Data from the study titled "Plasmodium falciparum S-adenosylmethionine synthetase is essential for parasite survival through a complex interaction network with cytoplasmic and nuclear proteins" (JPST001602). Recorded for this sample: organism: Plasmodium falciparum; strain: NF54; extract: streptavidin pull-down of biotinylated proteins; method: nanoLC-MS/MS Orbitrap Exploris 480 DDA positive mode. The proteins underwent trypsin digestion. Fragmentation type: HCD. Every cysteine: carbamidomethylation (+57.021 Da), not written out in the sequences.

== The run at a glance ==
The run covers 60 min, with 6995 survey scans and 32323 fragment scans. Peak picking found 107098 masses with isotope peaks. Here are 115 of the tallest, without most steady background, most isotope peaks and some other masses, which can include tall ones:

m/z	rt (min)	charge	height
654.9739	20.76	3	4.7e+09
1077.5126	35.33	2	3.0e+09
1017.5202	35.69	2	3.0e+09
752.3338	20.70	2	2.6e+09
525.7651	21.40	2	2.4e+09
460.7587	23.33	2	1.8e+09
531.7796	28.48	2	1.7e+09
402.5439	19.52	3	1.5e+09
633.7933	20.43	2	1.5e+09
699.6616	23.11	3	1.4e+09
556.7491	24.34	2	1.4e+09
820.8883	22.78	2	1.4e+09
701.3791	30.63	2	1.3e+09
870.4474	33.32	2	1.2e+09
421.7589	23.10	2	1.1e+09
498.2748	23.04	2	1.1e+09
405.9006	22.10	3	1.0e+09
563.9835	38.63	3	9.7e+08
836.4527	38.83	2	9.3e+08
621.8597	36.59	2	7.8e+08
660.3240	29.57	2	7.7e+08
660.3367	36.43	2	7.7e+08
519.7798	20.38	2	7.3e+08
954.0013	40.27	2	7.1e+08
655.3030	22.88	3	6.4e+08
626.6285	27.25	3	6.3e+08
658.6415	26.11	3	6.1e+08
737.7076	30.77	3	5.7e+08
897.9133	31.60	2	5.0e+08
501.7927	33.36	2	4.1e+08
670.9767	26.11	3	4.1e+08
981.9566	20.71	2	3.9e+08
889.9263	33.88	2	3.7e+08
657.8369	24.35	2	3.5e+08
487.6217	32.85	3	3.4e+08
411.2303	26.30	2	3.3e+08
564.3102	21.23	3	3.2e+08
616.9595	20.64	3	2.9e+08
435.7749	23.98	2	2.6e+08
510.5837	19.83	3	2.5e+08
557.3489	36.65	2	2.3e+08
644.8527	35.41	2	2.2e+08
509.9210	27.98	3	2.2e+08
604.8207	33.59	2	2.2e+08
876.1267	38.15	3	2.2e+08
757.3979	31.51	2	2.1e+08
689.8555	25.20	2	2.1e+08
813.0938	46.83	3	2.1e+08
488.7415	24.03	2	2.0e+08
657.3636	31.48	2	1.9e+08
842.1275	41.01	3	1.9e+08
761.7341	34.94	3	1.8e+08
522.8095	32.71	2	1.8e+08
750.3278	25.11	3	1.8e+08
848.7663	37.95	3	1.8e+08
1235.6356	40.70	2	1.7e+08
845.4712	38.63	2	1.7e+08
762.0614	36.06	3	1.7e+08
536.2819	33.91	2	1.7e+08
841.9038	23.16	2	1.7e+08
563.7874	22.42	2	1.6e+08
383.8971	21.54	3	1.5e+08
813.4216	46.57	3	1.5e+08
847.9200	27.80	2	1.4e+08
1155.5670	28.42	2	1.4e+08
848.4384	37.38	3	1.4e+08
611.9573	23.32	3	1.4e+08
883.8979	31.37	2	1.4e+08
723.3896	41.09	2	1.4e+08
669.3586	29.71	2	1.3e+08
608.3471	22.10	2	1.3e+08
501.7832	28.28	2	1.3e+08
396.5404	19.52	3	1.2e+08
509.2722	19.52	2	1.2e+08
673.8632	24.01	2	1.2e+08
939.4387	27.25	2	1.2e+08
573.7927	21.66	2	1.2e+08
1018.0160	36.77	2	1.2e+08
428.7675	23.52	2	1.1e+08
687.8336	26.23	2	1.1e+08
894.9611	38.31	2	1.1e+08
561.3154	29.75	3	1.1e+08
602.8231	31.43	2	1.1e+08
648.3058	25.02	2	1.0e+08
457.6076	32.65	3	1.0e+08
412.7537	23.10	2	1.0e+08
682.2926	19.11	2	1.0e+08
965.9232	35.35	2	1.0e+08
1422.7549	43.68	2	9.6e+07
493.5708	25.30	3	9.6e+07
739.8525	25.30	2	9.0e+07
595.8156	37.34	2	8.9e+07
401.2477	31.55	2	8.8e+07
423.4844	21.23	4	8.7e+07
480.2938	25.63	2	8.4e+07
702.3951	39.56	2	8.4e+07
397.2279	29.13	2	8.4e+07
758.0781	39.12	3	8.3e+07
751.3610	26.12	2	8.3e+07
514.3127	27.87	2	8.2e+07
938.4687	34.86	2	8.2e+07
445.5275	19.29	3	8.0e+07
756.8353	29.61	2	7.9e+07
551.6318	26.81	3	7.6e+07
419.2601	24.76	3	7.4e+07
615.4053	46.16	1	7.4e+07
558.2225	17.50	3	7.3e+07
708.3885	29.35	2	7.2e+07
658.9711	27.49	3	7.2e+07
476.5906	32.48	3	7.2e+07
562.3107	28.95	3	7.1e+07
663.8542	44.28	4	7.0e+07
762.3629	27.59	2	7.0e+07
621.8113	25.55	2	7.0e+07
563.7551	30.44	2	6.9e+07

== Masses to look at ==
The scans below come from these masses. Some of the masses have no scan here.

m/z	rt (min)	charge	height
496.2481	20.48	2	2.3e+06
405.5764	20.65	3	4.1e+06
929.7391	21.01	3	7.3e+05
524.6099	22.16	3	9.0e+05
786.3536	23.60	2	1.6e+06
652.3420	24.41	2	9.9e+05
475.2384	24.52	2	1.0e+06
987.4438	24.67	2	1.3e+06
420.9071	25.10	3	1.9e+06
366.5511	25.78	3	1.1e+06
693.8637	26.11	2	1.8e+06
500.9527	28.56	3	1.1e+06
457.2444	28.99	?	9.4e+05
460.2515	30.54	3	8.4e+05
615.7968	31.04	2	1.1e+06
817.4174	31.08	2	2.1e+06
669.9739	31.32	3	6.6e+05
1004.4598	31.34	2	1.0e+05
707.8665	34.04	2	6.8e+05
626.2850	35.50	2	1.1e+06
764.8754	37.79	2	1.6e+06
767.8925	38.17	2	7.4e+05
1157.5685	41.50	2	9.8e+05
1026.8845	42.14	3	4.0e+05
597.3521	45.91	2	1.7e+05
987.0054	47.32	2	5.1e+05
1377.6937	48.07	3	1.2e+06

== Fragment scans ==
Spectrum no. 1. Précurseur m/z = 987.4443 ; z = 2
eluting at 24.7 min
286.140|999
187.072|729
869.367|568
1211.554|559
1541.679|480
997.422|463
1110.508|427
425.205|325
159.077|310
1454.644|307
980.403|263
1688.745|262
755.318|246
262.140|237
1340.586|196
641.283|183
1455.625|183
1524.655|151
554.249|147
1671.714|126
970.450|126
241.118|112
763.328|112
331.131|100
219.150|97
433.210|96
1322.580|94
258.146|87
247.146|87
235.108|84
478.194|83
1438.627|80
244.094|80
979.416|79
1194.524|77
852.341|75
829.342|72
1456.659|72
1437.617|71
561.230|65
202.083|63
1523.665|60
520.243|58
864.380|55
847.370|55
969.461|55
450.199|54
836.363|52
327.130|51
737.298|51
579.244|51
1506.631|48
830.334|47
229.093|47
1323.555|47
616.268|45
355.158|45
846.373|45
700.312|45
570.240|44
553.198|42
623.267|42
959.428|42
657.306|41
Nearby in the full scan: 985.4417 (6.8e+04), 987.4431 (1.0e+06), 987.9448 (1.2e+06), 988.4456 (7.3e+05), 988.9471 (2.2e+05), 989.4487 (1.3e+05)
ID: DAVFSNETLQNNSEYDK
Match confidence: almost certain, 99%
Identified fragments: 262.140 is y2, 425.205 is y3, 554.249 is y4, 641.283 is y5, 755.318 is y6, 869.367 is y7, 997.422 is y8, 1110.508 is y9, 1211.554 is y10, 1340.586 is y11, 1454.644 is y12, 1541.679 is y13, 1688.745 is y14, 187.072 is b2, 286.140 is b3, 433.210 is b4, 520.243 is b5, 763.328 is b7, 864.380 is b8, 623.267 is y5-H2O, 852.341 is y7-NH3, 979.416 is y8-H2O, 980.403 is y8-NH3, 1194.524 is y10-NH3, 1322.580 is y11-H2O, 1437.617 is y12-NH3, 1523.665 is y13-H2O, 1524.655 is y13-NH3, 1671.714 is y14-NH3, 836.363 is y14-NH3^2, 616.268 is b6-H2O, 846.373 is b8-H2O, 159.077 is a2, 258.146 is a3, 202.083 is internal SN, 219.150 is internal VF-CO, 229.093 is internal NN, 235.108 is internal FS, 244.094 is internal NE, 247.146 is internal VF, 478.194 is internal FSNE, 1438.627 is y12-NH3 iso1

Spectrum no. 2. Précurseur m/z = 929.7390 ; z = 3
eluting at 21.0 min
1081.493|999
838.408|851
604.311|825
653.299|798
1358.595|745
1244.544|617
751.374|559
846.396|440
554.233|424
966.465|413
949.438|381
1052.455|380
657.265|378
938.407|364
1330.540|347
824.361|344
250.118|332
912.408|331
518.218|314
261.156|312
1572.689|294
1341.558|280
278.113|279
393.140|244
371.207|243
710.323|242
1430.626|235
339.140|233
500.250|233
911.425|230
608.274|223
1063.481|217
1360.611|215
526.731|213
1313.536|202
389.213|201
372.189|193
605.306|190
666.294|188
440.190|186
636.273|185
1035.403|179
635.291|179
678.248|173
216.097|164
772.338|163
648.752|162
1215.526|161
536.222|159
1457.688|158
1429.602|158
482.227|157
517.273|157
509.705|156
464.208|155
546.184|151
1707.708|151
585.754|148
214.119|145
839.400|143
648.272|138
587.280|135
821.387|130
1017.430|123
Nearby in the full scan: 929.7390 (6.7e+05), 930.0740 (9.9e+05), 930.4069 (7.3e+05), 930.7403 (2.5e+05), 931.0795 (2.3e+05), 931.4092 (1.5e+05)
ID: NSHTNVGNNNYDVNYDQSFSQQNK
Match confidence: almost certain, 99%
Identified fragments: 261.156 is y2, 389.213 is y3, 517.273 is y4, 604.311 is y5, 751.374 is y6, 838.408 is y7, 966.465 is y8, 1081.493 is y9, 1244.544 is y10, 1358.595 is y11, 1457.688 is y12, 1572.689 is y13, 339.140 is b3, 440.190 is b4, 554.233 is b5, 653.299 is b6, 710.323 is b7, 824.361 is b8, 938.407 is b9, 1052.455 is b10, 526.731 is b10^2, 1215.526 is b11, 1330.540 is b12, 1429.602 is b13, 772.338 is b14^2, 371.207 is y3-H2O, 372.189 is y3-NH3, 500.250 is y4-NH3, 587.280 is y5-NH3, 821.387 is y7-NH3, 949.438 is y8-NH3, 1063.481 is y9-H2O, 1341.558 is y11-NH3, 536.222 is b5-H2O, 635.291 is b6-H2O, 636.273 is b6-NH3, 518.218 is b10-NH3^2, 1313.536 is b12-NH3, 657.265 is b12-NH3^2, 214.119 is internal NV, 216.097 is internal TN, 250.118 is internal NY-CO, 278.113 is internal NY, 393.140 is internal NYD

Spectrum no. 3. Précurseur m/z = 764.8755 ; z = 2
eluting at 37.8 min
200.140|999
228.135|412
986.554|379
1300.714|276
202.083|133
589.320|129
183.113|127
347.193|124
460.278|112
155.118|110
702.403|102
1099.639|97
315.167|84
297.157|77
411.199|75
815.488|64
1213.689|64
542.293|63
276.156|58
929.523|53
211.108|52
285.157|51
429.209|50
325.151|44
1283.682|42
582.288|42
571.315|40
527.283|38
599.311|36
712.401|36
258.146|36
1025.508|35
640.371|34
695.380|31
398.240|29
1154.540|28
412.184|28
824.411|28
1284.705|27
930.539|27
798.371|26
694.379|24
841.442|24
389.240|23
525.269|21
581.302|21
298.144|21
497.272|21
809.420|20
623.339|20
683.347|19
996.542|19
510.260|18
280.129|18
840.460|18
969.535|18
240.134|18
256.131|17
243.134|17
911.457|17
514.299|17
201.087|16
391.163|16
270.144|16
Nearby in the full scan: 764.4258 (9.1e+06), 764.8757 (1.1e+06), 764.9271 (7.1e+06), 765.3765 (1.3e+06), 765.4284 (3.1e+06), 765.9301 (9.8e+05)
ID: LNFENLDYMLEK
Match confidence: almost certain, 99%
Identified fragments: 276.156 is y2, 389.240 is y3, 683.347 is y5, 798.371 is y6, 911.457 is y7, 1025.508 is y8, 1154.540 is y9, 228.135 is b2, 258.146 is y2-H2O, 211.108 is b2-NH3, 200.140 is a2, 391.163 is internal NFE

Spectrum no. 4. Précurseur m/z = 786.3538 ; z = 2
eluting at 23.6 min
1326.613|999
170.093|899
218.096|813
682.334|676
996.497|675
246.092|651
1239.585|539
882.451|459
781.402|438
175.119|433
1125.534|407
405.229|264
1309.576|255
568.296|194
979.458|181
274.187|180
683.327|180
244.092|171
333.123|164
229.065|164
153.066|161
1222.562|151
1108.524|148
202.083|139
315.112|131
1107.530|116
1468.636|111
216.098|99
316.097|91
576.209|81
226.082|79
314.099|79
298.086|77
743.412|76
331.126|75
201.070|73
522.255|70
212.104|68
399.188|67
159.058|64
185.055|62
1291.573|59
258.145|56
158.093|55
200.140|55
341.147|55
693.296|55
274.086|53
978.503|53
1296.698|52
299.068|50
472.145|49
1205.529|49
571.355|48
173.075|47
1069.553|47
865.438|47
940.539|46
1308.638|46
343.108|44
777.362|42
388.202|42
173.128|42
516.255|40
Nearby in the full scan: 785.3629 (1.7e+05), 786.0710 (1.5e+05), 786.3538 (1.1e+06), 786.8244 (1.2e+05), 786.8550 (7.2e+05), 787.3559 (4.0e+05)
ID: NMSNENTVNYMVR
Match confidence: almost certain, 99%
Identified fragments: 175.119 is y1, 274.187 is y2, 405.229 is y3, 568.296 is y4, 682.334 is y5, 781.402 is y6, 882.451 is y7, 996.497 is y8, 1125.534 is y9, 1239.585 is y10, 1326.613 is y11, 246.092 is b2, 333.123 is b3, 576.209 is b5, 158.093 is y1-NH3, 388.202 is y3-NH3, 1107.530 is y9-H2O, 1222.562 is y10-NH3, 1309.576 is y11-NH3, 229.065 is b2-NH3, 315.112 is b3-H2O, 316.097 is b3-NH3, 218.096 is a2, 202.083 is internal SN, 216.098 is internal NT, 226.082 is internal NE-H2O, 244.092 is internal NE, 331.126 is internal SNE, 1108.524 is y9-H2O iso1

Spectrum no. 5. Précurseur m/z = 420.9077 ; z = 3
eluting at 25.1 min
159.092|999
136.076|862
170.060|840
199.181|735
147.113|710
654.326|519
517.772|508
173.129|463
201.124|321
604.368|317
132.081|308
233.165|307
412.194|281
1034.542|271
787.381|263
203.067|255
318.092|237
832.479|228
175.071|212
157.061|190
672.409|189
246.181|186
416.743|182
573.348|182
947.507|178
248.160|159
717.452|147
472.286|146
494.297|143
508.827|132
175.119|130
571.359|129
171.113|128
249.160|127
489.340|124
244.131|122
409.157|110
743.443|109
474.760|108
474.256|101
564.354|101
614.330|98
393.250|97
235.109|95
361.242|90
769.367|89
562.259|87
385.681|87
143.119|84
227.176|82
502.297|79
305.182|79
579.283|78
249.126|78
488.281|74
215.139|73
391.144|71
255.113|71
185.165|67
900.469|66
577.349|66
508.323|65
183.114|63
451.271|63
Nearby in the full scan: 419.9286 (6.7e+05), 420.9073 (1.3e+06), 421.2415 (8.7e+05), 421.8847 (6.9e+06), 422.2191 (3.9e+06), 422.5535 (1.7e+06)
ID: IISDDIDKLTK
Match confidence: almost certain, 99%
Identified fragments: 147.113 is y1, 248.160 is y2, 361.242 is y3, 489.340 is y4, 604.368 is y5, 717.452 is y6, 832.479 is y7, 416.743 is y7^2, 947.507 is y8, 474.256 is y8^2, 1034.542 is y9, 517.772 is y9^2, 227.176 is b2, 900.469 is b8, 199.181 is a2, 318.092 is internal SDD, 474.760 is y8^2 iso1

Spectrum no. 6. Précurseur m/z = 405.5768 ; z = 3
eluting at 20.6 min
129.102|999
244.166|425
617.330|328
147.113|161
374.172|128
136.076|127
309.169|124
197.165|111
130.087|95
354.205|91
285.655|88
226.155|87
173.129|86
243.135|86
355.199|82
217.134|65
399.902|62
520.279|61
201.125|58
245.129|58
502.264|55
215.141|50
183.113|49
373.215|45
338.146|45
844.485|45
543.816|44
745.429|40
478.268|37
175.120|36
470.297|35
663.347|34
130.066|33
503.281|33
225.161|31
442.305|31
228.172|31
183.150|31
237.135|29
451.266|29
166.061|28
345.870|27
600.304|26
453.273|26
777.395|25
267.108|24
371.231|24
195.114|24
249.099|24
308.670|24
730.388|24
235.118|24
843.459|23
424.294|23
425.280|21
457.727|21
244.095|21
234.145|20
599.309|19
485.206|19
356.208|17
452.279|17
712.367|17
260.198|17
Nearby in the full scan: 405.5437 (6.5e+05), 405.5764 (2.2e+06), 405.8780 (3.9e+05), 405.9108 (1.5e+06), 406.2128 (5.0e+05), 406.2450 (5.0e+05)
ID: KIEVKPFEPK
Match confidence: almost certain, 99%
Identified fragments: 147.113 is y1, 244.166 is y2, 373.215 is y3, 520.279 is y4, 617.330 is y5, 309.169 is y5^2, 745.429 is y6, 844.485 is y7, 543.816 is y9^2, 371.231 is b3, 470.297 is b4, 129.102 is y1-H2O, 130.087 is y1-NH3, 226.155 is y2-H2O, 355.199 is y3-H2O, 502.264 is y4-H2O, 599.309 is y5-H2O, 600.304 is y5-NH3, 478.268 is y8-H2O^2, 225.161 is b2-NH3, 354.205 is b3-NH3, 453.273 is b4-NH3, 442.305 is a4, 399.902 is p-NH3^3, 215.141 is internal IE-CO, 217.134 is internal PF-CO, 228.172 is internal VK, 243.135 is internal IE, 245.129 is internal PF, 374.172 is internal PFE

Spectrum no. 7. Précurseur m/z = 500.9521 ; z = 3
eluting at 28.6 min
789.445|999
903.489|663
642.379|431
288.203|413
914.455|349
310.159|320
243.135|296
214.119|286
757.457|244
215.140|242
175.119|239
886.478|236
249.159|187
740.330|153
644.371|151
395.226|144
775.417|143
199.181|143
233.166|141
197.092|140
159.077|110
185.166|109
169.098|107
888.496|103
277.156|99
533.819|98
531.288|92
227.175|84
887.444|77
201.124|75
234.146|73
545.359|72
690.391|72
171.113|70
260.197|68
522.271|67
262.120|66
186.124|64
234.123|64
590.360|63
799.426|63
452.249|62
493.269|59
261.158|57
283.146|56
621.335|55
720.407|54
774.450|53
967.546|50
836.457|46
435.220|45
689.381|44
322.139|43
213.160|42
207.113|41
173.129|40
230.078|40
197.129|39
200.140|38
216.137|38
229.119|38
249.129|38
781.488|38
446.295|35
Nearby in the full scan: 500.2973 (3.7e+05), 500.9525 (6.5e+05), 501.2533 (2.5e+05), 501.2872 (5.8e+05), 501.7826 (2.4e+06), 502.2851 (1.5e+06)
ID: SAYLVADHVVVISK
Match confidence: more likely than not, 80%
Could also be: none of these - less likely, 20%
Identified fragments: 234.146 is y2, 446.295 is y4, 545.359 is y5, 781.488 is y7, 967.546 is y9, 533.819 is y10^2, 590.360 is y11^2, 159.077 is b2, 322.139 is b3, 435.220 is b4, 216.137 is y2-H2O, 215.140 is y4-NH3^2

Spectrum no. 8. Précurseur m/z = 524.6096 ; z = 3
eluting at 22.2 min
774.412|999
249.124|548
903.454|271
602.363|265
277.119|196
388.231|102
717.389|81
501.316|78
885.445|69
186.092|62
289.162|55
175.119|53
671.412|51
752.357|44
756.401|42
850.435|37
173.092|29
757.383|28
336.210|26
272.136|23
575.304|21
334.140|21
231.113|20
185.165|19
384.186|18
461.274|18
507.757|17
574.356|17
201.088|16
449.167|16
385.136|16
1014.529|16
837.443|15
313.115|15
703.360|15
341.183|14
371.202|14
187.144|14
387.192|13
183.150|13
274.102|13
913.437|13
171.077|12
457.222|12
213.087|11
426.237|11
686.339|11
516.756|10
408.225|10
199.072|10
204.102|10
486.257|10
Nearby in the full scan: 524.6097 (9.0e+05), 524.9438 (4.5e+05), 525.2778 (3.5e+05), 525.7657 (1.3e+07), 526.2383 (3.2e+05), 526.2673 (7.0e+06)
ID: ESNVKPDMPINTVK
Match confidence: highly likely, 90%
Identified fragments: 461.274 is y4, 574.356 is y5, 671.412 is y6, 336.210 is y6^2, 1014.529 is y9, 199.072 is b2-H2O, 313.115 is b3-H2O, 752.357 is b7-H2O

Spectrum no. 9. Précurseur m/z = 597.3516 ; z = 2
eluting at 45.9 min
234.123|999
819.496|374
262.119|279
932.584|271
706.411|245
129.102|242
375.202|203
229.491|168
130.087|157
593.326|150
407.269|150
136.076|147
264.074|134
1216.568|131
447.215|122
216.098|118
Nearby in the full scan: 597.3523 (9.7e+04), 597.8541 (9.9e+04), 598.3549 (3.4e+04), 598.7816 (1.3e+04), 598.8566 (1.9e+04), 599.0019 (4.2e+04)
ID: NFIIIADLFK
Match confidence: almost certain, 99%
Identified fragments: 407.269 is y3, 593.326 is y5, 706.411 is y6, 819.496 is y7, 932.584 is y8, 262.119 is b2, 375.202 is b3, 129.102 is y1-H2O, 130.087 is y1-NH3, 234.123 is a2

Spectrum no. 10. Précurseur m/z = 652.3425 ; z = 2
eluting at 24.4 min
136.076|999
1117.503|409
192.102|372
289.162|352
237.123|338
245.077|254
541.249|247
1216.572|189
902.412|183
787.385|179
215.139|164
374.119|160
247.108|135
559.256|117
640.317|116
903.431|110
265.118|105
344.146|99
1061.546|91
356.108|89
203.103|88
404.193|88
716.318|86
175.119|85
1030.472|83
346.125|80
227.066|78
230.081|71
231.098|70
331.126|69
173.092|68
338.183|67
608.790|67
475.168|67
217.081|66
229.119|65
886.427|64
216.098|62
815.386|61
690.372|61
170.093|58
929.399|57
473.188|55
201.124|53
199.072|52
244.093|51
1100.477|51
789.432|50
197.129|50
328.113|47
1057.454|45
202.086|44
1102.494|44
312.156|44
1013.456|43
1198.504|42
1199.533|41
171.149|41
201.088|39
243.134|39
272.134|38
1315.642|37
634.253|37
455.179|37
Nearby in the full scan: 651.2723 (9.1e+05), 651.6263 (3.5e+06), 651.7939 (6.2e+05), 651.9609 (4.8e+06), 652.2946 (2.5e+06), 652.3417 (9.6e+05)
ID: ELSANVELEATK
Match confidence: highly likely, 90%
Identified fragments: 690.372 is y6, 789.432 is y7, 1061.546 is y10, 243.134 is b2, 312.156 is b3-H2O, 215.139 is a2

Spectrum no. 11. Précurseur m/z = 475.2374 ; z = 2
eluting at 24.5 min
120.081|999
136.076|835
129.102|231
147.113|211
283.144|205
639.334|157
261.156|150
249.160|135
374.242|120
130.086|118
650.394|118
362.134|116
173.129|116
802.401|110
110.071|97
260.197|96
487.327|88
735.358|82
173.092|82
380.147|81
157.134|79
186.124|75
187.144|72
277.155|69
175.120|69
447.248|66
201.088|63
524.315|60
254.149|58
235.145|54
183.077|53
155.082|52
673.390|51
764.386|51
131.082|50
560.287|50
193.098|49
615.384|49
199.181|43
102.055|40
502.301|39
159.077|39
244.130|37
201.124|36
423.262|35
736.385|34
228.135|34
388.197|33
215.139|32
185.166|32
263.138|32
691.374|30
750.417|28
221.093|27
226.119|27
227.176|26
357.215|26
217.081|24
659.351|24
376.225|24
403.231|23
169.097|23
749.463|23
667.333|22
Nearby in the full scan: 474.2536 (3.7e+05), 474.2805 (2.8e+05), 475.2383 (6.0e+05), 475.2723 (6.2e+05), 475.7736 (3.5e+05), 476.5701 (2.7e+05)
ID: FYDTYIK
Match confidence: almost certain, 99%
Identified fragments: 147.113 is y1, 260.197 is y2, 423.262 is y3, 524.315 is y4, 639.334 is y5, 802.401 is y6, 129.102 is y1-H2O, 130.086 is y1-NH3, 254.149 is y4-NH3^2, 283.144 is a2, 217.081 is internal DT, 249.160 is internal YI-CO, 277.155 is internal YI, 362.134 is internal YDT-H2O, 380.147 is internal YDT, 120.081 is imm. F, 136.076 is imm. Y

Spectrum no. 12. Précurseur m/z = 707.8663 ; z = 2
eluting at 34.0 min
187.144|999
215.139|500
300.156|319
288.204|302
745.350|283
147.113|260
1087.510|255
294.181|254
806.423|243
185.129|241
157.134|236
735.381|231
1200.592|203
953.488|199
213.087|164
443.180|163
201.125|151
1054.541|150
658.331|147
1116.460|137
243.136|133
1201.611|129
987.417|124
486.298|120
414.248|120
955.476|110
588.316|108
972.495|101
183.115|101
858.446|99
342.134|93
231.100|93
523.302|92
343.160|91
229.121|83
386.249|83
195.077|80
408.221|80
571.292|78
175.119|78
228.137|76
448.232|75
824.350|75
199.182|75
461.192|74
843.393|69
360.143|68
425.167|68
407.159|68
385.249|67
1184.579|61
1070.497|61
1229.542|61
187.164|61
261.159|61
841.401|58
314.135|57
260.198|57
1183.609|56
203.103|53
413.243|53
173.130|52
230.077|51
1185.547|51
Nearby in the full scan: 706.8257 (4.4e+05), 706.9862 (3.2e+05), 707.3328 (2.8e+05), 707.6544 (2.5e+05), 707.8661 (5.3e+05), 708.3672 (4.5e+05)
ID: TLLDNLSSYNFK
Match confidence: almost certain, 99%
Identified fragments: 147.113 is y1, 294.181 is y2, 408.221 is y3, 571.292 is y4, 658.331 is y5, 745.350 is y6, 858.446 is y7, 972.495 is y8, 1087.510 is y9, 1200.592 is y10, 215.139 is b2, 841.401 is y7-NH3, 1070.497 is y9-NH3, 187.144 is a2, 343.160 is internal LDN

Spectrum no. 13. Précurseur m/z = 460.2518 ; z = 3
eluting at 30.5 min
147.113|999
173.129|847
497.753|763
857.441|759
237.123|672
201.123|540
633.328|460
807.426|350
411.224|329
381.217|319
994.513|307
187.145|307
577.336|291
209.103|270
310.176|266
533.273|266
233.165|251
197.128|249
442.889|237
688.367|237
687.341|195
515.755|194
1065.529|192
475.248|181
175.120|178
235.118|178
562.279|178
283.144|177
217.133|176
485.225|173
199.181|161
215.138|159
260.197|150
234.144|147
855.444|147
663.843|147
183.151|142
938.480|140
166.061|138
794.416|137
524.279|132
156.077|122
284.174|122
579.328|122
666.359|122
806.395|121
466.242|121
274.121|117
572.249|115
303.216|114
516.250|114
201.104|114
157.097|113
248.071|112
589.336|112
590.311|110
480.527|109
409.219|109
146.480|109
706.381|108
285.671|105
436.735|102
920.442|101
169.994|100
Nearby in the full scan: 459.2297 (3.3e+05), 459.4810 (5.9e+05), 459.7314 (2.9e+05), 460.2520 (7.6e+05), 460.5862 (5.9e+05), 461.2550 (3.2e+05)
ID: ISLAHGLFETYK
Match confidence: almost certain, 99%
Identified fragments: 147.113 is y1, 310.176 is y2, 411.224 is y3, 687.341 is y5, 857.441 is y7, 994.513 is y8, 497.753 is y8^2, 1065.529 is y9, 533.273 is y9^2, 633.328 is y11^2, 201.123 is b2, 579.328 is b6, 173.129 is a2, 209.103 is internal AH, 409.219 is internal SLAH

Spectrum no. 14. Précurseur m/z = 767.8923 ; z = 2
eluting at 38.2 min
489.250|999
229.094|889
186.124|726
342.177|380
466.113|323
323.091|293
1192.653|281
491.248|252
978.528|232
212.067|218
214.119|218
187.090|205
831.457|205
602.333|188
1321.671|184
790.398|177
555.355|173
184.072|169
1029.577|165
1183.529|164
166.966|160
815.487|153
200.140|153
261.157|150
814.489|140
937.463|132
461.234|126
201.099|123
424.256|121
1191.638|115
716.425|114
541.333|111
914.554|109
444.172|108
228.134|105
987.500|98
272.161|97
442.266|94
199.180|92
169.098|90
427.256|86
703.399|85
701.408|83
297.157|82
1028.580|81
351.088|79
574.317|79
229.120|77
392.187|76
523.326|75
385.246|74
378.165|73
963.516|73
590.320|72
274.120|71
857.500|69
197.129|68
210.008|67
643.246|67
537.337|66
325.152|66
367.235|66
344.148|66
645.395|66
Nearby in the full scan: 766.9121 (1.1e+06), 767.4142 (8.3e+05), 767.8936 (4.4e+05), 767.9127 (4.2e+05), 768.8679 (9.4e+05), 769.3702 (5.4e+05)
ID: NVDDLFDASANILK
Match confidence: highly likely, 90%
Identified fragments: 645.395 is y6, 716.425 is y7, 831.457 is y8, 978.528 is y9, 1321.671 is y12, 214.119 is b2, 444.172 is b4, 541.333 is y5-NH3, 186.124 is a2
Another precursor seems to contribute: NNIYDVLVIPGGMK (2+), giving 229.094 is b2, 342.177 is b3, 489.250 is y5, 602.333 is y6, 814.489 is y8, 1028.580 is y10

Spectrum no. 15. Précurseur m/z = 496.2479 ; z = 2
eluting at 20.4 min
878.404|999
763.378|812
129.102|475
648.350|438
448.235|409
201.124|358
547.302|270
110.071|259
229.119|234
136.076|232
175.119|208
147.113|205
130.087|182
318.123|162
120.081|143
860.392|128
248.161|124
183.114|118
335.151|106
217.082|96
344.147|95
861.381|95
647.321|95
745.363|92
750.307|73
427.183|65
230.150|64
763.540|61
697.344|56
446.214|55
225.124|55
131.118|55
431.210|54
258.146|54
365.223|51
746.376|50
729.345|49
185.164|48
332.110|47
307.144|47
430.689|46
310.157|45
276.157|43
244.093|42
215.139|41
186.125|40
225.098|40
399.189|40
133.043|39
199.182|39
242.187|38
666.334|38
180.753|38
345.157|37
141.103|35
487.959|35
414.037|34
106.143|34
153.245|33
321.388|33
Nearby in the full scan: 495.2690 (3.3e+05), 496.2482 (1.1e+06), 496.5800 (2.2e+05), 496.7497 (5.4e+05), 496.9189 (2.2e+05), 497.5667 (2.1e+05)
ID: IDDTVICR
Match confidence: almost certain, 99%
Identified fragments: 175.119 is y1, 335.151 is y2, 448.235 is y3, 547.302 is y4, 648.350 is y5, 763.378 is y6, 878.404 is y7, 229.119 is b2, 344.147 is b3, 318.123 is y2-NH3, 431.210 is y3-NH3, 745.363 is y6-H2O, 860.392 is y7-H2O, 861.381 is y7-NH3, 427.183 is b4-H2O, 201.124 is a2, 217.082 is internal DT, 332.110 is internal DDT, 133.043 is imm. C(cam)

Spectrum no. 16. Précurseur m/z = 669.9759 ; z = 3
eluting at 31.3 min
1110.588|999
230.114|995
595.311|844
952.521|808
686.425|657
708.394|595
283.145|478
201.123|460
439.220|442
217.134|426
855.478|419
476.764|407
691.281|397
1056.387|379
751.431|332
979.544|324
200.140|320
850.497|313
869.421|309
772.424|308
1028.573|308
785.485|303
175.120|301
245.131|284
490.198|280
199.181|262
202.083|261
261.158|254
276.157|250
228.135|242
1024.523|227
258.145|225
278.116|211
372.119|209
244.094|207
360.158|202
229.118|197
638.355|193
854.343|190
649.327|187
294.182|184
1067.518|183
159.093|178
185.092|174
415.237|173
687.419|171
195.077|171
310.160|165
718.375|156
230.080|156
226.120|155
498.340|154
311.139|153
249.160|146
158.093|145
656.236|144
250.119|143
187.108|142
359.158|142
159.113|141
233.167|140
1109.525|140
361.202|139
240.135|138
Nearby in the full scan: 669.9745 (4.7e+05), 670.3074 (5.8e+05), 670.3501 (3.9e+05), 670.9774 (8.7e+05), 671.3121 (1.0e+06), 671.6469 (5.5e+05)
ID: DKDMSNYSDPFLGVYEK
Match confidence: almost certain, 99%
Identified fragments: 276.157 is y2, 439.220 is y3, 595.311 is y5, 708.394 is y6, 855.478 is y7, 952.521 is y8, 476.764 is y8^2, 359.158 is b3, 490.198 is b4, 691.281 is b6, 854.343 is b7, 1056.387 is b9, 258.145 is y2-H2O, 226.120 is b2-H2O, 360.158 is internal DPF, 415.237 is internal PFLG

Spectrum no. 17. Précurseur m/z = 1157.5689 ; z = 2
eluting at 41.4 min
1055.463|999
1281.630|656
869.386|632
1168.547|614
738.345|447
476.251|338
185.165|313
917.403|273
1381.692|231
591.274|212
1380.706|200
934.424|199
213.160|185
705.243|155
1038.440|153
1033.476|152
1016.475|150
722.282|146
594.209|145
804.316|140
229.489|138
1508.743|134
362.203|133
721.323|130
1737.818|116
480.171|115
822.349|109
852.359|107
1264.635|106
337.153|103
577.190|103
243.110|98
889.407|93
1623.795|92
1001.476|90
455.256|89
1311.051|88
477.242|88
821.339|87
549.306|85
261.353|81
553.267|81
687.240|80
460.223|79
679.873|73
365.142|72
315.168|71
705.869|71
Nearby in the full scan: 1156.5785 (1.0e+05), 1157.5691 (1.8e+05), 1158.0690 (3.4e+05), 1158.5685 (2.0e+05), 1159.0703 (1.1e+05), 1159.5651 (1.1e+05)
ID: LVSGGYDNQVIIWMFDNNTK
Match confidence: almost certain, 99%
Identified fragments: 362.203 is y3, 476.251 is y4, 591.274 is y5, 738.345 is y6, 869.386 is y7, 1055.463 is y8, 1168.547 is y9, 1281.630 is y10, 1380.706 is y11, 1508.743 is y12, 1737.818 is y14, 213.160 is b2, 934.424 is b9, 1033.476 is b10, 721.323 is y6-NH3, 852.359 is y7-NH3, 1038.440 is y8-NH3, 917.403 is b9-NH3, 1016.475 is b10-NH3, 185.165 is a2, 243.110 is internal NQ

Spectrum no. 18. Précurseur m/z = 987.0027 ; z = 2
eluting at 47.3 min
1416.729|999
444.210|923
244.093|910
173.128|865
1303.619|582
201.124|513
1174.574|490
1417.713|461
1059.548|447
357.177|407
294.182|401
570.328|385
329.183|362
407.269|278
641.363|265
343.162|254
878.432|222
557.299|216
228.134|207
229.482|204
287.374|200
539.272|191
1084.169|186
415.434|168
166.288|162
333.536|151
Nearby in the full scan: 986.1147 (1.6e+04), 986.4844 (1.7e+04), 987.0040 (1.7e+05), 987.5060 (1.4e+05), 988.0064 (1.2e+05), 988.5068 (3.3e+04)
ID: TVQDIIEDGFDVAYIFK
Match confidence: almost certain, 99%
Identified fragments: 294.182 is y2, 407.269 is y3, 570.328 is y4, 641.363 is y5, 1059.548 is y9, 1174.574 is y10, 1303.619 is y11, 1416.729 is y12, 201.124 is b2, 329.183 is b3, 444.210 is b4, 557.299 is b5, 878.432 is y15-NH3^2, 539.272 is b5-H2O, 173.128 is a2, 228.134 is internal VQ, 244.093 is internal QD, 343.162 is internal VQD, 357.177 is internal QDI

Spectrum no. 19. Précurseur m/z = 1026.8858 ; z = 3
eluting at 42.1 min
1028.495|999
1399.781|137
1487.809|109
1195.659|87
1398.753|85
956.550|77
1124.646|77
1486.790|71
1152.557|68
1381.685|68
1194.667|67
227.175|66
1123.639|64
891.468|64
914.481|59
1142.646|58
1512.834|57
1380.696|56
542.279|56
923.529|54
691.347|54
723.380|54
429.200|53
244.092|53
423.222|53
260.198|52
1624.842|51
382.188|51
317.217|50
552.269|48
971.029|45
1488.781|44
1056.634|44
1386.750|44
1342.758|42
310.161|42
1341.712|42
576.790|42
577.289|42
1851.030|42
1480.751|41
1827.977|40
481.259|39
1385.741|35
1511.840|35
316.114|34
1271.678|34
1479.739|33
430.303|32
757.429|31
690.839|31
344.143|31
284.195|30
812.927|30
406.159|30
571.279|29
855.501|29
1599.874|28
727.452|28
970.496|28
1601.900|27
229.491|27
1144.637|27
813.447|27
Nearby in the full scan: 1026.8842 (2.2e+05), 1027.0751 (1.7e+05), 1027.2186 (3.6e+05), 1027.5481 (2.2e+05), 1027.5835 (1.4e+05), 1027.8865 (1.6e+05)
ID: MIHVIESVQDIDVITDQSVTQK[+226.0776]ILK
Match confidence: highly likely, 85%
Could also be: none of these - less likely, 15%
Identified fragments: 260.198 is y2, 727.452 is y4, 855.501 is y5, 956.550 is y6, 1142.646 is y8, 1385.741 is y10, 1486.790 is y11, 1599.874 is y12, 382.188 is b3, 481.259 is b4, 723.380 is b6, 1152.557 is b10, 576.790 is b10^2, 1380.696 is b12, 690.839 is b12^2, 1479.739 is b13, 1124.646 is y8-H2O, 891.468 is b8-H2O, 344.143 is internal DID, 577.289 is b10^2 iso1, 1386.750 is y10 iso1, 1480.751 is b13 iso1

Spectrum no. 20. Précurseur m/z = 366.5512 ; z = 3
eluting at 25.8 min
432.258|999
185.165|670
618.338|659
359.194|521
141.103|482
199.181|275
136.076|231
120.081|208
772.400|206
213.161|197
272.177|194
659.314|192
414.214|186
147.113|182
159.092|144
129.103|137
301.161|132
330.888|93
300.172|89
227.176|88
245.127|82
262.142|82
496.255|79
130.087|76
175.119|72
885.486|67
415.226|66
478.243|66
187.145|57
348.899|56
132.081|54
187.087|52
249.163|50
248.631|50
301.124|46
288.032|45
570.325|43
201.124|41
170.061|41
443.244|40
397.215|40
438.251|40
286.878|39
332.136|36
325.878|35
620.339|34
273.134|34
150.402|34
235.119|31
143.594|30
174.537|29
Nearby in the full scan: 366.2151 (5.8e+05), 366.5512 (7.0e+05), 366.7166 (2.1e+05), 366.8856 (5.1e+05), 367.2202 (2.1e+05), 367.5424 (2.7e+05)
ID: IVLLYHPDK
Match confidence: almost certain, 99%
Identified fragments: 147.113 is y1, 262.142 is y2, 359.194 is y3, 496.255 is y4, 248.631 is y4^2, 659.314 is y5, 772.400 is y6, 885.486 is y7, 443.244 is y7^2, 213.161 is b2, 129.103 is y1-H2O, 130.087 is y1-NH3, 478.243 is y4-H2O, 185.165 is a2, 414.214 is internal LYH, 136.076 is imm. Y

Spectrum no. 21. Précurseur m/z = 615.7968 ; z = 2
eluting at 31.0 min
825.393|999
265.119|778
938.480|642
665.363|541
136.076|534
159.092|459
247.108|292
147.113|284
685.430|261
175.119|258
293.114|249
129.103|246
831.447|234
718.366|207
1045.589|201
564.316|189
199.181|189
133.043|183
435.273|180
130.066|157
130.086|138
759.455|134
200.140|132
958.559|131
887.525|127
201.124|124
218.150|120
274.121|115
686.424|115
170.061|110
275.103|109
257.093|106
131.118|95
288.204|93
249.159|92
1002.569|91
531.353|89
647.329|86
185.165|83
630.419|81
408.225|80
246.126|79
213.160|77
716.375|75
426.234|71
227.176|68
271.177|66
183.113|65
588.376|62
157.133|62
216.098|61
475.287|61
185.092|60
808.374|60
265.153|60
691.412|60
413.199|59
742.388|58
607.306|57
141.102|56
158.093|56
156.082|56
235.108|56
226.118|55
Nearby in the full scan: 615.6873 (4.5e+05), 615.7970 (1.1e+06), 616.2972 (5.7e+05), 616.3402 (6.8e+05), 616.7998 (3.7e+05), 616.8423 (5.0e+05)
ID: EYLCTEFLR
Match confidence: almost certain, 99%
Identified fragments: 175.119 is y1, 288.204 is y2, 435.273 is y3, 564.316 is y4, 665.363 is y5, 825.393 is y6, 413.199 is y6^2, 938.480 is y7, 293.114 is b2, 158.093 is y1-NH3, 271.177 is y2-NH3, 808.374 is y6-NH3, 275.103 is b2-H2O, 265.119 is a2, 246.126 is internal LC-CO, 274.121 is internal LC, 133.043 is imm. C(cam), 136.076 is imm. Y
Another precursor seems to contribute: GGGPQHLAILSQPINTIK (3+), giving 147.113 is y1, 475.287 is y4, 588.376 is y5, 647.329 is b7, 685.430 is y6, 718.366 is b8, 831.447 is b9

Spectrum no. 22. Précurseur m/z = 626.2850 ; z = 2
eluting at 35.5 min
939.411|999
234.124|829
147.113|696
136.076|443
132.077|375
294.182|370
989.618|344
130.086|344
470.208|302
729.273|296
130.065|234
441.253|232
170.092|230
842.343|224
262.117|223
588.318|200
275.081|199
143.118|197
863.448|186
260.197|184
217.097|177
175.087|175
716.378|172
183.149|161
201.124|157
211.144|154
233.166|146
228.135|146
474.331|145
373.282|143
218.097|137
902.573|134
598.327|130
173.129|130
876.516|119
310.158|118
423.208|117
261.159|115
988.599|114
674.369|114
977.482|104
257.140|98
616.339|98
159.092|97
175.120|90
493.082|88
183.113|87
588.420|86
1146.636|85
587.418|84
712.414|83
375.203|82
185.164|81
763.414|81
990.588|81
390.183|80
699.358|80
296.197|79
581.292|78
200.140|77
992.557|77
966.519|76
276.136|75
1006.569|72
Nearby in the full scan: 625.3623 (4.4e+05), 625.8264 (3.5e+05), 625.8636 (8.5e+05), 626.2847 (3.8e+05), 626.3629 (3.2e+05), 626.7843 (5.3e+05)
ID: NCNFQFFFK
Match confidence: almost certain, 99%
Identified fragments: 147.113 is y1, 294.182 is y2, 441.253 is y3, 588.318 is y4, 716.378 is y5, 863.448 is y6, 977.482 is y7, 275.081 is b2, 130.086 is y1-NH3, 699.358 is y5-NH3

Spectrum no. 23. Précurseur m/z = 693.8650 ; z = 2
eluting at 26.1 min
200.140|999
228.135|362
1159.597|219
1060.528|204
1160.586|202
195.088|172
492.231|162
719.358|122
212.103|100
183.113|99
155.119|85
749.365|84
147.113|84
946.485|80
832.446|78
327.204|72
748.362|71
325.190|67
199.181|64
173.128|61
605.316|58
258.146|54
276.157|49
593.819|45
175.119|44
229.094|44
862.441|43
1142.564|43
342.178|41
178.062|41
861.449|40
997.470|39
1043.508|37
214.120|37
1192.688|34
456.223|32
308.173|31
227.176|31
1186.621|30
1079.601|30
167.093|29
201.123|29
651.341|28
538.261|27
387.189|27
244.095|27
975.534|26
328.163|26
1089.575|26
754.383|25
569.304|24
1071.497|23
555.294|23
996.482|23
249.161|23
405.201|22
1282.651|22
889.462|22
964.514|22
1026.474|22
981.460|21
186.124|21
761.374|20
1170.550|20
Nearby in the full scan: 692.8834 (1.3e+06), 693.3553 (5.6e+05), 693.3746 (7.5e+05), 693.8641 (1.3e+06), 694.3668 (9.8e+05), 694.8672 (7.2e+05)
ID: NIVNNLNISEEK
Match confidence: almost certain, 99%
Identified fragments: 147.113 is y1, 276.157 is y2, 405.201 is y3, 492.231 is y4, 605.316 is y5, 719.358 is y6, 832.446 is y7, 946.485 is y8, 1060.528 is y9, 1159.597 is y10, 228.135 is b2, 327.204 is b3, 555.294 is b5, 258.146 is y2-H2O, 387.189 is y3-H2O, 1043.508 is y9-NH3, 1142.564 is y10-NH3, 538.261 is b5-NH3, 651.341 is b6-NH3, 200.140 is a2, 173.128 is internal IS-CO, 183.113 is internal IS-H2O, 186.124 is internal VN-CO, 201.123 is internal IS, 214.120 is internal VN, 229.094 is internal NN, 328.163 is internal VNN, 342.178 is internal NNL, 456.223 is internal NNLN

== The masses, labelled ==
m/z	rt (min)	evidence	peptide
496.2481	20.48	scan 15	IDDTVICR
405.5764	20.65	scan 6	KIEVKPFEPK
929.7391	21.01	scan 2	NSHTNVGNNNYDVNYDQSFSQQNK
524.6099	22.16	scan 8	ESNVKPDMPINTVK
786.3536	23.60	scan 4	NMSNENTVNYMVR
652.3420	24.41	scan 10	ELSANVELEATK
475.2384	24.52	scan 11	FYDTYIK
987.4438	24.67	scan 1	DAVFSNETLQNNSEYDK
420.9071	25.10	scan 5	IISDDIDKLTK
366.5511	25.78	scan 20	IVLLYHPDK
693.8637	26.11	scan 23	NIVNNLNISEEK
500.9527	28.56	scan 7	SAYLVADHVVVISK (uncertain)
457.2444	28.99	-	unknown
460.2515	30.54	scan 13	ISLAHGLFETYK
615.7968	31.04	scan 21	EYLCTEFLR
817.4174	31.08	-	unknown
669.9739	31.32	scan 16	DKDMSNYSDPFLGVYEK
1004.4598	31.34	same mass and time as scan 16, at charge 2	DKDMSNYSDPFLGVYEK
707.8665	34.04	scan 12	TLLDNLSSYNFK
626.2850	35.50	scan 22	NCNFQFFFK
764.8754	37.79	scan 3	LNFENLDYMLEK
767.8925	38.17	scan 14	NVDDLFDASANILK
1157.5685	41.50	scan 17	LVSGGYDNQVIIWMFDNNTK
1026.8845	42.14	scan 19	MIHVIESVQDIDVITDQSVTQK[+226.0776]ILK
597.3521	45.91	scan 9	NFIIIADLFK
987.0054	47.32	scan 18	TVQDIIEDGFDVAYIFK
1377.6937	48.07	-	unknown